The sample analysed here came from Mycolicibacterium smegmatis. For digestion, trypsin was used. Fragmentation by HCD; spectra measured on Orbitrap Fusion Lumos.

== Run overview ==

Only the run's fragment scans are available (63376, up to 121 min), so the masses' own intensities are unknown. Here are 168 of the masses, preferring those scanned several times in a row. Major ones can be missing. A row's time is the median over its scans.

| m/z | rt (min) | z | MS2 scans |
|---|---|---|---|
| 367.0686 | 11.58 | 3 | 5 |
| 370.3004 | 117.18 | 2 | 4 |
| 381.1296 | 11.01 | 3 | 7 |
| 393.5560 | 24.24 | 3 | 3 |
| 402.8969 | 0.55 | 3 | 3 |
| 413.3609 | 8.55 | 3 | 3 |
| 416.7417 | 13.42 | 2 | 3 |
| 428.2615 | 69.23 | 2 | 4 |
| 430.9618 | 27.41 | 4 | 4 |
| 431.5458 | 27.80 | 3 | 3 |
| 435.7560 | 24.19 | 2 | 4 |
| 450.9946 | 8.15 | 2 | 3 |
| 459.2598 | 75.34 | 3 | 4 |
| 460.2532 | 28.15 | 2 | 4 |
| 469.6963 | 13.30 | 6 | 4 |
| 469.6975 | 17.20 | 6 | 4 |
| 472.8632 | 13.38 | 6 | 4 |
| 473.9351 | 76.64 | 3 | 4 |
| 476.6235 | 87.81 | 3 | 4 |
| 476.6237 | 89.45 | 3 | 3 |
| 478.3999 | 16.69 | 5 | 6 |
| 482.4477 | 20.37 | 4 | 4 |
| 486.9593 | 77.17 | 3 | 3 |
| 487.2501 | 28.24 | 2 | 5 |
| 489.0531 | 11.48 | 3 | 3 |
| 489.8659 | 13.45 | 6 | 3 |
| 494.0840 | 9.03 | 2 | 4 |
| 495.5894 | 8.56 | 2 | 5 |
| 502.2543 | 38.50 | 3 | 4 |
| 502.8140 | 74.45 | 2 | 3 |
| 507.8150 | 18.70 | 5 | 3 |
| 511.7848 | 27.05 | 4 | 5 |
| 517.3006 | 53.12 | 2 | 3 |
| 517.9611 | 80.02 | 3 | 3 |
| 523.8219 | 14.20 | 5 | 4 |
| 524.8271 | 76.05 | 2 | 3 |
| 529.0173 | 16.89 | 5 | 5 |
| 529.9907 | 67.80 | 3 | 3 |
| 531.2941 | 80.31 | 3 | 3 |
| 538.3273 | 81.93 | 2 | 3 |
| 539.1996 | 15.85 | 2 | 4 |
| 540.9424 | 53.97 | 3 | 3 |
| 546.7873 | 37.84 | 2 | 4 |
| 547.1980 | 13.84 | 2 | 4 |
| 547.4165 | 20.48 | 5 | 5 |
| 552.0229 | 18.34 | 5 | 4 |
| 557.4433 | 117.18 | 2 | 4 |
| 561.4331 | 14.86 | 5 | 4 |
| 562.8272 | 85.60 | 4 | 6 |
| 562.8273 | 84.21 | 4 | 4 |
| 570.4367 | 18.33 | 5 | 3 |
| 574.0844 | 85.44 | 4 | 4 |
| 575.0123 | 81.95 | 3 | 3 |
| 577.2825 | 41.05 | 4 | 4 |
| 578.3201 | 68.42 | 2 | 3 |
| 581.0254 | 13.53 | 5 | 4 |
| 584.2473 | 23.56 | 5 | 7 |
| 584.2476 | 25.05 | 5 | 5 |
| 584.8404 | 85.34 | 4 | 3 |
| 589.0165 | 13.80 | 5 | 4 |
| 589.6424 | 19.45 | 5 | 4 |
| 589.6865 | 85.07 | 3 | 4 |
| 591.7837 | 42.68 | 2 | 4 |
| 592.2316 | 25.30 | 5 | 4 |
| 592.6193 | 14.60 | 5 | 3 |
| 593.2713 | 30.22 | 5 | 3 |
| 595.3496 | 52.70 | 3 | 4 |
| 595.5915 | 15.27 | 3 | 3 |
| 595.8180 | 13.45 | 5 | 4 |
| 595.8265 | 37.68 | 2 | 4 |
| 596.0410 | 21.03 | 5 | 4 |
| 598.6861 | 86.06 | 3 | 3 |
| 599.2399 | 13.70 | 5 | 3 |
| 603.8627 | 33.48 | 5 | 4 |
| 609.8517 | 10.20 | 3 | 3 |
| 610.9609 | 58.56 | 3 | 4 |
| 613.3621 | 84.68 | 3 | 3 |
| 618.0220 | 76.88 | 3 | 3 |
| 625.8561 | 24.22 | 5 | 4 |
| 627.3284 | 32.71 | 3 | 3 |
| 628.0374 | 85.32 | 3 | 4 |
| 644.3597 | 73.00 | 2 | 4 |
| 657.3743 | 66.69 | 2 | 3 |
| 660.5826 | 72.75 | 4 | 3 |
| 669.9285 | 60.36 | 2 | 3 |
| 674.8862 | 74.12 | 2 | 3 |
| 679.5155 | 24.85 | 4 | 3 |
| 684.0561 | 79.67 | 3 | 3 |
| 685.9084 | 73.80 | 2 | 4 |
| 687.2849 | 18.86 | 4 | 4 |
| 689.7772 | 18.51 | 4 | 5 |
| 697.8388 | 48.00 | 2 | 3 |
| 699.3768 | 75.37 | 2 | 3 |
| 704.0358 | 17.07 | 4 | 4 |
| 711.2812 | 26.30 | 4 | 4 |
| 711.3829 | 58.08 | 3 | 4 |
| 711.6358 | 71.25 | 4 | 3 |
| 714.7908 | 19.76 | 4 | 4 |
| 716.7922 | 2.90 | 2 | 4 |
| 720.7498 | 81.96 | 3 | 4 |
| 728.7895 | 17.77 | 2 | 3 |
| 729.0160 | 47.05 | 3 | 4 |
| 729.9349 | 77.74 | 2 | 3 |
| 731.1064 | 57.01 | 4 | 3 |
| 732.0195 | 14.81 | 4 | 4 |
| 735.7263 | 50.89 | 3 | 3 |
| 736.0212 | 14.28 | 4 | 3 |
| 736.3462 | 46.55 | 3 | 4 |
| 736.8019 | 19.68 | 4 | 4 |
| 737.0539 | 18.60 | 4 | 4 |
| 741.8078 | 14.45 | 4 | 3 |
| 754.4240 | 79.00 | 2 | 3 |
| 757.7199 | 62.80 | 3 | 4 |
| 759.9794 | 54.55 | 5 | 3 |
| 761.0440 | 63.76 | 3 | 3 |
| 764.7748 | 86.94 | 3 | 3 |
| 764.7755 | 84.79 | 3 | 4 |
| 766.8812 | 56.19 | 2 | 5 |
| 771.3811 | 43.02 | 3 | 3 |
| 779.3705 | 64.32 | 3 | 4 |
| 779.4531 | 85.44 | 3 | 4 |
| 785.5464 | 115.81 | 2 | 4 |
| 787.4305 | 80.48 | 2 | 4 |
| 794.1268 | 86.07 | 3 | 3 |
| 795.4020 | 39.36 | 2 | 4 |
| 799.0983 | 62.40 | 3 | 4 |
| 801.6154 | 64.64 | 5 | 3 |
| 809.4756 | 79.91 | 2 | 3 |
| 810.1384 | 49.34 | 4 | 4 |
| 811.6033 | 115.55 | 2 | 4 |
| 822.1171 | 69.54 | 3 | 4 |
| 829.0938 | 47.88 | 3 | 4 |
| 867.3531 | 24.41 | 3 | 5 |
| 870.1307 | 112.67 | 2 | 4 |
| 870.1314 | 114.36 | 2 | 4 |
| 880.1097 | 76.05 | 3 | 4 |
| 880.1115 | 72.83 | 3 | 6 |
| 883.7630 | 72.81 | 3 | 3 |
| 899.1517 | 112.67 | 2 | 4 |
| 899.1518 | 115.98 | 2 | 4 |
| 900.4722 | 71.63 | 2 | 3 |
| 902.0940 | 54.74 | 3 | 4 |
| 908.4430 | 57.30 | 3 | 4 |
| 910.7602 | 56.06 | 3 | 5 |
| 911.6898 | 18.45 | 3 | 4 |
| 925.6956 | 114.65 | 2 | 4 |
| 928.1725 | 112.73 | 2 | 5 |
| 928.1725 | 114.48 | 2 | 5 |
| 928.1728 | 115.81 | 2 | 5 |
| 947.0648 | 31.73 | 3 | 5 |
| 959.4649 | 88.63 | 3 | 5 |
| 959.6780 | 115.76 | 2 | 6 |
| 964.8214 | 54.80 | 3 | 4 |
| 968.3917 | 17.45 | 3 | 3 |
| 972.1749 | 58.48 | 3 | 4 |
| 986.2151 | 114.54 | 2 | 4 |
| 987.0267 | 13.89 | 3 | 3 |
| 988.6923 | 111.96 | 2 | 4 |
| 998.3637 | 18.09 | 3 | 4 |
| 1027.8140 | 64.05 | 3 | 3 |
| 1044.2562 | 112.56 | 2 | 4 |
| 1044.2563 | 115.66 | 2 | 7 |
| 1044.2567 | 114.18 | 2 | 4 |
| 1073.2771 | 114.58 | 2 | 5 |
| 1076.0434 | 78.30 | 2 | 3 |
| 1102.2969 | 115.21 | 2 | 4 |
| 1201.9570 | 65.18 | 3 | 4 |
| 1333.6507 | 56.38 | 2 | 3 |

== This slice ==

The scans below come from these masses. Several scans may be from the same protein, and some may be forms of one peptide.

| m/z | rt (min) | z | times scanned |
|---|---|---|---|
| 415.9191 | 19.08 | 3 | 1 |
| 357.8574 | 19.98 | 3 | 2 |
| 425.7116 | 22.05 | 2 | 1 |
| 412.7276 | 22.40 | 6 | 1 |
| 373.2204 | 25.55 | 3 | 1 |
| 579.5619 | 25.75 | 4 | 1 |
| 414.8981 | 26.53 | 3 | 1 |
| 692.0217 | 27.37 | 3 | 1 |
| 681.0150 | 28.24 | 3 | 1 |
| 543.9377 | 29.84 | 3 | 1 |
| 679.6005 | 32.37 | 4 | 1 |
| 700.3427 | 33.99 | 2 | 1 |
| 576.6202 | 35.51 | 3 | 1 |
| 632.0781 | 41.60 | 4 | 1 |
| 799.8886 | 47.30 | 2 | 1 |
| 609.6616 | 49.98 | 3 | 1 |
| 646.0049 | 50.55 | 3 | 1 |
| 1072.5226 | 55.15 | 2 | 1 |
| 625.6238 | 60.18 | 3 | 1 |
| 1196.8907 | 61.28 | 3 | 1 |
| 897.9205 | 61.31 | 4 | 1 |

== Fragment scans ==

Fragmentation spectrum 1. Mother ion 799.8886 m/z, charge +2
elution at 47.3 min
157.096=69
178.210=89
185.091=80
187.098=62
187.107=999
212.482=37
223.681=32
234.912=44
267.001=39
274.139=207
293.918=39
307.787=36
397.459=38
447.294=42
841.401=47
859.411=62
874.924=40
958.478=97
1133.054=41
Matched peaks: 187.107 is y2 | 274.139 is y3 | 859.411 is b9 | 958.478 is b10 | 841.401 is b9-H2O | 157.096 is internal SP-CO | 185.091 is internal SP
Proposed sequence: VVTATSDGQVYGFSPA - 0.90
Protein: Pyrrolo-quinoline quinone (MSMEI_1023, I7G7X3)

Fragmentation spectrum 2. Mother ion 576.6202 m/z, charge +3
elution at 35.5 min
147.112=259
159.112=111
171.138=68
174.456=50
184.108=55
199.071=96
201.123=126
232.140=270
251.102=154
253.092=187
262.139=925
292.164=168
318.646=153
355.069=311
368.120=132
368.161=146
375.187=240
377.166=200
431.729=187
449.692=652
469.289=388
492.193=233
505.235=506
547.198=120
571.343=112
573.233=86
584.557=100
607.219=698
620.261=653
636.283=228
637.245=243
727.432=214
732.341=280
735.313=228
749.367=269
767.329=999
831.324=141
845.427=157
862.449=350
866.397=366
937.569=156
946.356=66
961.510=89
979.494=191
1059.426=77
Matched peaks: 232.140 is y2 | 505.235 is y5 | 620.261 is y6 | 767.329 is y7 | 866.397 is y8 | 636.283 is b7 | 318.646 is b7 2+ | 749.367 is b8 | 375.187 is b8 2+ | 862.449 is b9 | 431.729 is b9 2+ | 961.510 is b10 | 732.341 is b8-NH3 | 845.427 is b9-NH3
Proposed sequence: QGGHGQALLVFDTGDGR - 0.90
Protein: Pyrrolo-quinoline quinone (MSMEI_1023, I7G7X3)

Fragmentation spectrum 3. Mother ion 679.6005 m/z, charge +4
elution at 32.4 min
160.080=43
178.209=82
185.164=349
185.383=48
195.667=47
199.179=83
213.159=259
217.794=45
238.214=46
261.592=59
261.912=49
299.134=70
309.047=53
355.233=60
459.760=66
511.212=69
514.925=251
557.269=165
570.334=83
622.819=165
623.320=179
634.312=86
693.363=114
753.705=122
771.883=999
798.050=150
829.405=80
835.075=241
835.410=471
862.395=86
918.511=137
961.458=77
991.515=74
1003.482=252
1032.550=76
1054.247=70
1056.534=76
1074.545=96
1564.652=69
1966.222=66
Matched peaks: 693.363 is y7 | 918.511 is y9 | 459.760 is y9 2+ | 1032.550 is y10 | 622.819 is y12 2+ | 771.883 is y15 2+ | 514.925 is y15 3+ | 753.705 is y22 3+ | 835.075 is y24 3+ | 213.159 is b2 | 1074.545 is b10 | 1056.534 is b10-H2O | 185.164 is a2 | 299.134 is internal PSN | 511.212 is internal PSNPD | 623.320 is y12 2+ isotope | 835.410 is y24 3+ isotope
Proposed sequence: IVLMSDGKETVPSNPDNPKGAFTAAR - 0.90
Protein: UPF0353 protein (MSMEI_3068, I7G1C3)

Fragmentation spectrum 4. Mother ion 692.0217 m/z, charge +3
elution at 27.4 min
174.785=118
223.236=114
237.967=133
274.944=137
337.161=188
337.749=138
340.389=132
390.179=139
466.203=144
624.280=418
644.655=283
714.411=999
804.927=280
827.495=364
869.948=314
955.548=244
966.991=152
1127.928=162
Matched peaks: 714.411 is y6 | 827.495 is y7 | 955.548 is y8 | 804.927 is y14 2+ | 337.161 is b4 | 466.203 is b5 | 624.280 is b12 2+
Proposed sequence: AAGHEAVC[+57.0215]VSHQLPVETLR - 0.90
Protein: Phosphoglycerate mutase (MSMEI_0944, I7G4H8)

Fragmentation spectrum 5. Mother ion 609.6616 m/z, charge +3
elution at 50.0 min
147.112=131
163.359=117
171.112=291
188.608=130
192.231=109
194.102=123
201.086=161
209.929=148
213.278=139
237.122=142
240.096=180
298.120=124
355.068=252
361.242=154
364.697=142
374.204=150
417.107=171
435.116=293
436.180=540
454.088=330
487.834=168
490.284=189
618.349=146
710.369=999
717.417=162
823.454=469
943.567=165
Matched peaks: 147.112 is y1 | 361.242 is y3 | 490.284 is y4 | 710.369 is y6 | 823.454 is y7 | 171.112 is b2
Proposed sequence: AVFTSLQQQIGYETIK picked at isotope +1 - 0.90
Protein: UPF0353 protein (MSMEI_3068, I7G1C3)

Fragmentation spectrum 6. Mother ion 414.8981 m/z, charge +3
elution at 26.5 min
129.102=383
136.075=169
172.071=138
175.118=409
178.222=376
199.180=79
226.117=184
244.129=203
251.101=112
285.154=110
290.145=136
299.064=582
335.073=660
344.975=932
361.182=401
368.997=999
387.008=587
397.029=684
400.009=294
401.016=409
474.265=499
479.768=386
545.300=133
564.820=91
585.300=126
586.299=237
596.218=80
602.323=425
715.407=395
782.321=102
Matched peaks: 175.118 is y1 | 290.145 is y2 | 361.182 is y3 | 474.265 is y4 | 602.323 is y5 | 715.407 is y6 | 479.768 is y8 2+ | 564.820 is y10 2+ | 172.071 is b2 | 285.154 is b3 | 585.300 is y5-NH3
Proposed sequence: NGLDKLQLADR - 0.99
Protein: UPF0353 protein (MSMEI_3068, I7G1C3)

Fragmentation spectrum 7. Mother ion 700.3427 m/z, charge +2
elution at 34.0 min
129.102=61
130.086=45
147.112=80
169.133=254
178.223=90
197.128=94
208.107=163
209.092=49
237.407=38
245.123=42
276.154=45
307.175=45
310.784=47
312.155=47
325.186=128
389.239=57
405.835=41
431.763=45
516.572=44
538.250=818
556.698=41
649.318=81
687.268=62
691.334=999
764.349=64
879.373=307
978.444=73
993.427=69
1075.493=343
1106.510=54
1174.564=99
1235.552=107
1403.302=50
Matched peaks: 147.112 is y1 | 276.154 is y2 | 389.239 is y3 | 649.318 is y5 | 764.349 is y6 | 879.373 is y7 | 978.444 is y8 | 1075.493 is y9 | 538.250 is y9 2+ | 1174.564 is y10 | 325.186 is b3 | 129.102 is y1-H2O | 130.086 is y1-NH3 | 208.107 is b2-H2O | 209.092 is b2-NH3 | 307.175 is b3-H2O | 993.427 is b9-H2O | 1106.510 is b10-H2O | 1235.552 is b11-H2O | 691.334 is precursor-H2O 2+ | 169.133 is internal PV-CO | 197.128 is internal PV | 312.155 is internal PVD
Proposed sequence: QPVPVDDEMLEK - 0.99
Protein: UPF0353 protein (MSMEI_3068, I7G1C3)

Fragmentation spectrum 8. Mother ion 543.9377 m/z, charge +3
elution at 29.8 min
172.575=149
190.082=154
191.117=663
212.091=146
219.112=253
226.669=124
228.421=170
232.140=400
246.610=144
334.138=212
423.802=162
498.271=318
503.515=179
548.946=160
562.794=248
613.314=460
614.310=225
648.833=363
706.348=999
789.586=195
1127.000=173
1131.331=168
Matched peaks: 232.140 is y2 | 498.271 is y10 2+ | 562.794 is y11 2+ | 613.314 is y12 2+ | 648.833 is y13 2+ | 706.348 is y14 2+ | 219.112 is b2 | 334.138 is b3 | 191.117 is a2
Proposed sequence: AFDATELGRAPGPDGR - 0.90
Protein: Glyoxalase/bleomycin resistance protein/dioxygenase (MSMEI_5530, I7FL00)

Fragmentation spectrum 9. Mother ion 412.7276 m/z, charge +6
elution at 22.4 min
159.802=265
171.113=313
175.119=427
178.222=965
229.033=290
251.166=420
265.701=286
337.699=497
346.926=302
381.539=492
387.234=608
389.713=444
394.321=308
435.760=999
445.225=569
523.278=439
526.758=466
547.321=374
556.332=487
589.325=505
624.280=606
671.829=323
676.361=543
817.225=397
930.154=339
Matched peaks: 175.119 is y1 | 337.699 is y5 2+ | 387.234 is y6 2+ | 435.760 is y7 2+ | 556.332 is y9 2+ | 389.713 is b8 2+ | 547.321 is y9-H2O 2+
Proposed sequence: LKAAGHEAVC[+57.0215]VSHQLPVETLRR - 0.90
Protein: Phosphoglycerate mutase (MSMEI_0944, I7G4H8)

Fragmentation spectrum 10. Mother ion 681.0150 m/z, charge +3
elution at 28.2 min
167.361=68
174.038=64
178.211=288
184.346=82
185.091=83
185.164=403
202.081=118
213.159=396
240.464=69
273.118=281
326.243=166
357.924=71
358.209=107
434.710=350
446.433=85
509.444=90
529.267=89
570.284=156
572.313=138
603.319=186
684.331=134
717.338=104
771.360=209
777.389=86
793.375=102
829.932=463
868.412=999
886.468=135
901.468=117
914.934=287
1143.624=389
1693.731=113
Relative to scan 3, the neutral mass is about 674.35 Da lighter. Recurring here: scan 3's b2. Shifted by that mass, divided by the ion's charge: scan 3's y10 to 358.209 (y3 here), y15 2+ to 434.710 (y8 2+ here).
Matched peaks: 358.209 is y3 | 570.284 is y5 | 684.331 is y6 | 771.360 is y7 | 868.412 is y8 | 434.710 is y8 2+ | 914.934 is y17 2+ | 213.159 is b2 | 326.243 is b3 | 529.267 is b10-NH3 2+ | 185.164 is a2 | 185.091 is internal PS | 202.081 is internal SN
Proposed sequence: IVLMSDGKETVPSNPDNPK - 0.90
Protein: UPF0353 protein (MSMEI_3068, I7G1C3)

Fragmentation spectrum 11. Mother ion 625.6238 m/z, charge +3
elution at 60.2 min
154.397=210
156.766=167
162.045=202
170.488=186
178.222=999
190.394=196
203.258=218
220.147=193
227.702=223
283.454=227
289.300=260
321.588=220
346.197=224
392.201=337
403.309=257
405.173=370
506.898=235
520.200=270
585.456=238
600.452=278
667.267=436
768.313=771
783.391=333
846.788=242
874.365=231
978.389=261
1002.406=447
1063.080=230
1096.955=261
Matched peaks: 405.173 is y3 | 520.200 is y4 | 667.267 is y5 | 768.313 is y6 | 1002.406 is y8
Proposed sequence: LC[+57.0215]NLASITSFTFDDDR - 0.90
Protein: Phosphoglycerate mutase (MSMEI_0944, I7G4H8)

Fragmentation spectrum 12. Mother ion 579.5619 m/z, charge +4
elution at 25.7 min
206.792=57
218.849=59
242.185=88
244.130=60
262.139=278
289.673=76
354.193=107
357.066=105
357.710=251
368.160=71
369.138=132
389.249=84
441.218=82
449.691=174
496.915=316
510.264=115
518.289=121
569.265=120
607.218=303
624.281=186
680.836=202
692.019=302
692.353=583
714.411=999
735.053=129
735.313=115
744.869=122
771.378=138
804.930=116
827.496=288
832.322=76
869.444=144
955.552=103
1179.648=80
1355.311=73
Compared with scan 4, the neutral mass is about 241.18 Da heavier. Shared peaks include that scan's y6, y7, y8 and y14 2+. Shifted by that mass, divided by the ion's charge: scan 4's b12 2+ to 744.869 (b14 2+ here).
Matched peaks: 389.249 is y3 | 518.289 is y4 | 714.411 is y6 | 357.710 is y6 2+ | 827.496 is y7 | 955.552 is y8 | 1179.648 is y10 | 804.930 is y14 2+ | 869.444 is y15 2+ | 692.019 is y19 3+ | 242.185 is b2 | 289.673 is b6 2+ | 354.193 is b7 2+ | 680.836 is b13 2+ | 744.869 is b14 2+ | 496.915 is b14 3+ | 692.353 is y19 3+ isotope
Proposed sequence: LKAAGHEAVC[+57.0215]VSHQLPVETLR - 0.90
Protein: Phosphoglycerate mutase (MSMEI_0944, I7G4H8)

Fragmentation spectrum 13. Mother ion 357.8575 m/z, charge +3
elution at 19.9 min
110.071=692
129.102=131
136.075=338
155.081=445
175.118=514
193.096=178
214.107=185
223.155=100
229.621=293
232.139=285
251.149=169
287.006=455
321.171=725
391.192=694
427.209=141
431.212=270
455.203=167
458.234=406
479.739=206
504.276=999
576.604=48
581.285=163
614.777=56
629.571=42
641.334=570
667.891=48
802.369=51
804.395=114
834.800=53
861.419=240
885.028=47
Matched peaks: 175.118 is y1 | 391.192 is y3 | 504.276 is y4 | 641.334 is y5 | 321.171 is y5 2+ | 804.395 is y6 | 861.419 is y7 | 431.212 is y7 2+ | 479.739 is y8 2+ | 155.081 is internal PG | 223.155 is internal HL-CO | 251.149 is internal HL | 455.203 is internal PGYH | 110.071 is Imm-H | 136.075 is Imm-Y
Proposed sequence: LPGYHLSER - 0.99
Protein: Phosphoglycerate mutase (MSMEI_0944, I7G4H8)

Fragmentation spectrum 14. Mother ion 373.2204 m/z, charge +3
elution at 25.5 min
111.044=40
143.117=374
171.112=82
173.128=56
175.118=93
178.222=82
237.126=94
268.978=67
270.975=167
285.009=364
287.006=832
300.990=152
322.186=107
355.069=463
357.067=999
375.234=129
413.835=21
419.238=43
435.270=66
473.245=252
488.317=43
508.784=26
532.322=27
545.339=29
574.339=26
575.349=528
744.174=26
Matched peaks: 175.118 is y1 | 473.245 is y4 | 237.126 is y4 2+ | 322.186 is b3 | 435.270 is b4 | 532.322 is b5
Proposed sequence: LAHLPLPNSR - 0.90
Protein: Phosphoglycerate mutase (MSMEI_0944, I7G4H8)

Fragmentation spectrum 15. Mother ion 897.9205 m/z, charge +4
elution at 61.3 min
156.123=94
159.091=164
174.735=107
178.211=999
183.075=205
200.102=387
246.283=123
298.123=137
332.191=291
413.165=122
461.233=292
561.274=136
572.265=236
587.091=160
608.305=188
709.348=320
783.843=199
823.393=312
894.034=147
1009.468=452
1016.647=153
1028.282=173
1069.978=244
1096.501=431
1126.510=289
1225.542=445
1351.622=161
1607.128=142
Matched peaks: 332.191 is y3 | 461.233 is y4 | 608.305 is y5 | 709.348 is y6 | 823.393 is y7 | 1009.468 is y8 | 1096.501 is y9 | 1225.542 is y10 | 200.102 is b2 | 572.265 is b6 | 183.075 is b2-NH3 | 413.165 is b4-NH3 | 159.091 is Imm-W
Proposed sequence: AQETAAPIAESHGLSIDTDDDLIESWNTFEGQK - 0.90
Protein: Phosphoglycerate mutase (MSMEI_0944, I7G4H8)

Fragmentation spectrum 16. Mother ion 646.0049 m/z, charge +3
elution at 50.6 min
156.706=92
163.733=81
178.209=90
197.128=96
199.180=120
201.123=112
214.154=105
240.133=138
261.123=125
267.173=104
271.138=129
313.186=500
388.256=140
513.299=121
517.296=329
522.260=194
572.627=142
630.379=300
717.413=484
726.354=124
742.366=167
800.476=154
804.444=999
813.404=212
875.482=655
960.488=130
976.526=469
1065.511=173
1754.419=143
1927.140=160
Matched peaks: 388.256 is y3 | 517.296 is y4 | 630.379 is y5 | 717.413 is y6 | 804.444 is y7 | 875.482 is y8 | 976.526 is y9 | 313.186 is b3 | 513.299 is b5 | 742.366 is b8 | 813.404 is b9 | 960.488 is b10 | 201.123 is internal LS
Proposed sequence: IAQLSGGDAFTASSLEQLK - 0.99
Protein: UPF0353 protein (MSMEI_3068, I7G1C3)

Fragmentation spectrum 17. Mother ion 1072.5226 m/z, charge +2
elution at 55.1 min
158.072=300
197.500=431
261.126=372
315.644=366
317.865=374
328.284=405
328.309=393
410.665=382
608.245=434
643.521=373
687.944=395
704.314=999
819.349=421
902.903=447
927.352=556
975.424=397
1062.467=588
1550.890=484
Matched peaks: 704.314 is y6 | 819.349 is y7 | 975.424 is y9 | 1062.467 is y10
Proposed sequence: GTVEGTPLDLVSGVDPTDSER - 0.60 / other - 0.40
Protein: Pyrrolo-quinoline quinone (MSMEI_1023, I7G7X3), if the peptide is right

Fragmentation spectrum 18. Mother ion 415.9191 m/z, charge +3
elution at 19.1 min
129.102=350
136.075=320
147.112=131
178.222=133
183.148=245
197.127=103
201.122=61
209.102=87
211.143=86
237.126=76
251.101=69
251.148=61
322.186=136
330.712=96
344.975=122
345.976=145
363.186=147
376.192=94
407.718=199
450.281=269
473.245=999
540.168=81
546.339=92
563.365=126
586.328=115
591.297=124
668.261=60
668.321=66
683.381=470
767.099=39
Relative to scan 14, this peptide measures about 128.10 Da heavier. The peaks in common include scan 14's y4 and y4 2+. Moved by the same mass: scan 14's b3 to 450.281 (b4 here), b4 to 563.365 (b5 here).
Matched peaks: 376.192 is y3 | 473.245 is y4 | 237.126 is y4 2+ | 586.328 is y5 | 683.381 is y6 | 450.281 is b4 | 563.365 is b5 | 330.712 is b6 2+ | 546.339 is b5-NH3 | 183.148 is internal LP-CO | 209.102 is internal AH | 211.143 is internal LP | 251.148 is internal HL | 322.186 is internal LAH
Proposed sequence: KLAHLPLPNSR - 0.99
Protein: Phosphoglycerate mutase (MSMEI_0944, I7G4H8)

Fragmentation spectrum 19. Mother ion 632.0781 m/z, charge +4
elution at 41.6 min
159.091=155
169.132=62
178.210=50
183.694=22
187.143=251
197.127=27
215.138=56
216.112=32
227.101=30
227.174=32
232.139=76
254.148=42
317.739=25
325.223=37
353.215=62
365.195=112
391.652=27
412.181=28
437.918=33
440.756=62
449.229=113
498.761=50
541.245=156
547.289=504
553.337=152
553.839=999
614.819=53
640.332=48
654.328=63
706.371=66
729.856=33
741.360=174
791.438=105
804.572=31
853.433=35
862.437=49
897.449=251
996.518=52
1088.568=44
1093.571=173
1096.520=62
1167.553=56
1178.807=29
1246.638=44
Matched peaks: 232.139 is y2 | 541.245 is y5 | 654.328 is y6 | 741.360 is y7 | 897.449 is y9 | 449.229 is y9 2+ | 996.518 is y10 | 498.761 is y10 2+ | 1093.571 is y11 | 547.289 is y11 2+ | 365.195 is y11 3+ | 640.332 is y12 2+ | 215.138 is b2 | 791.438 is b7 | 1088.568 is b10 | 1246.638 is b12 | 197.127 is b2-H2O | 614.819 is b12-H2O 2+ | 187.143 is a2 | 227.101 is internal PE | 254.148 is internal PVG | 353.215 is internal PVGV | 159.091 is Imm-W
Proposed sequence: TLQTHPLPEATGWPVGVSIGHDGR - 0.90
Protein: Pyrrolo-quinoline quinone (MSMEI_1023, I7G7X3)

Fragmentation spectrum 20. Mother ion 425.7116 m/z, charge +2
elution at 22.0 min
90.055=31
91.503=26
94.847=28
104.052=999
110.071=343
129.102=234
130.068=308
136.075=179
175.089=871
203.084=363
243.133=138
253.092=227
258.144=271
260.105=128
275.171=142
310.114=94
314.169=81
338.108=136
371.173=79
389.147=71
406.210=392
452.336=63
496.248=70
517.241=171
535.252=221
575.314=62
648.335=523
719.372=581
Matched peaks: 275.171 is y2 | 406.210 is y3 | 535.252 is y4 | 648.335 is y5 | 719.372 is y6 | 203.084 is b2 | 129.102 is y1-H2O | 258.144 is y2-NH3 | 517.241 is y4-H2O | 175.089 is a2 | 243.133 is internal LE | 260.105 is internal MQ | 314.169 is internal ALE | 389.147 is internal EMQ | 104.052 is Imm-M
Proposed sequence: MALEMQK - 0.99
Protein: Membrane protein insertase YidC (MSMEG_6942, A0R7J7)

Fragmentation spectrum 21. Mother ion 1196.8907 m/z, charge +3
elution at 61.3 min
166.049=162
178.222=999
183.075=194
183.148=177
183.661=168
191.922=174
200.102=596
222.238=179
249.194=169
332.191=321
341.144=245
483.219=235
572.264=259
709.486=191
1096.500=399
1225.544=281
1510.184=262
Same neutral mass as scan 15, at another charge and at about the same time. The peaks in common include that scan's b2, b6, y3, y9 and y10.
Matched peaks: 332.191 is y3 | 1096.500 is y9 | 1225.544 is y10 | 200.102 is b2 | 572.264 is b6 | 183.075 is b2-NH3 | 483.219 is b5-H2O
Proposed sequence: AQETAAPIAESHGLSIDTDDDLIESWNTFEGQK - 0.60 / other - 0.40
Protein: Phosphoglycerate mutase (MSMEI_0944, I7G4H8), if the peptide is right

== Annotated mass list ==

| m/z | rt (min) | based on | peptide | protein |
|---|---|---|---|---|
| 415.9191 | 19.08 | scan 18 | KLAHLPLPNSR | Phosphoglycerate mutase (I7G4H8) |
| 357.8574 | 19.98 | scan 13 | LPGYHLSER | Phosphoglycerate mutase (I7G4H8) |
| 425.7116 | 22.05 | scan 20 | MALEMQK | Membrane protein insertase YidC (A0R7J7) |
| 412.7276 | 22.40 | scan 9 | LKAAGHEAVC[+57.0215]VSHQLPVETLRR | Phosphoglycerate mutase (I7G4H8) |
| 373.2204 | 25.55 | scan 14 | LAHLPLPNSR | Phosphoglycerate mutase (I7G4H8) |
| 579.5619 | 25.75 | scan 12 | LKAAGHEAVC[+57.0215]VSHQLPVETLR | Phosphoglycerate mutase (I7G4H8) |
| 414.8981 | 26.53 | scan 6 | NGLDKLQLADR | UPF0353 protein (I7G1C3) |
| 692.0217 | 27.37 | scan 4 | AAGHEAVC[+57.0215]VSHQLPVETLR | Phosphoglycerate mutase (I7G4H8) |
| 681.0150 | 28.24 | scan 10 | IVLMSDGKETVPSNPDNPK | UPF0353 protein (I7G1C3) |
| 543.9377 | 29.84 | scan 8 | AFDATELGRAPGPDGR | Glyoxalase/bleomycin resistance protein/dioxygenase (I7FL00) |
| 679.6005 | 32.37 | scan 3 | IVLMSDGKETVPSNPDNPKGAFTAAR | UPF0353 protein (I7G1C3) |
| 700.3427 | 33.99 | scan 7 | QPVPVDDEMLEK | UPF0353 protein (I7G1C3) |
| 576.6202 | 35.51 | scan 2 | QGGHGQALLVFDTGDGR | Pyrrolo-quinoline quinone (I7G7X3) |
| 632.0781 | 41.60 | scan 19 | TLQTHPLPEATGWPVGVSIGHDGR | Pyrrolo-quinoline quinone (I7G7X3) |
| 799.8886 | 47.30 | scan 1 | VVTATSDGQVYGFSPA | Pyrrolo-quinoline quinone (I7G7X3) |
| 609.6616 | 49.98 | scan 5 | AVFTSLQQQIGYETIK picked at isotope +1 | UPF0353 protein (I7G1C3) |
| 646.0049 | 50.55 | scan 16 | IAQLSGGDAFTASSLEQLK | UPF0353 protein (I7G1C3) |
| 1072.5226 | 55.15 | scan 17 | GTVEGTPLDLVSGVDPTDSER (uncertain) | Pyrrolo-quinoline quinone (I7G7X3), if the peptide is right |
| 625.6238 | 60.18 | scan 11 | LC[+57.0215]NLASITSFTFDDDR | Phosphoglycerate mutase (I7G4H8) |
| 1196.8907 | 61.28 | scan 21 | AQETAAPIAESHGLSIDTDDDLIESWNTFEGQK (uncertain) | Phosphoglycerate mutase (I7G4H8), if the peptide is right |
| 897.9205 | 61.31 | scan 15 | AQETAAPIAESHGLSIDTDDDLIESWNTFEGQK | Phosphoglycerate mutase (I7G4H8) |

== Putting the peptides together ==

- Scans 1, 2 and 19: 3 peptides of Pyrrolo-quinoline quinone (MSMEI_1023, I7G7X3). These scans cover residues 660-716 of its 716 residues. Scan 17 may belong here too.
- Scans 3, 5, 6, 7, 10 and 16: 6 peptides of UPF0353 protein (MSMEI_3068, I7G1C3). These scans cover residues 163-173, 205-230 and 258-304 of its 335 residues.
- Scans 4, 9, 11, 12, 13, 14, 15 and 18: 8 peptides of Phosphoglycerate mutase (MSMEI_0944, I7G4H8). These scans cover residues 24-32, 60-92, 137-158 and 164-190 of its 202 residues. Scan 21 may belong here too.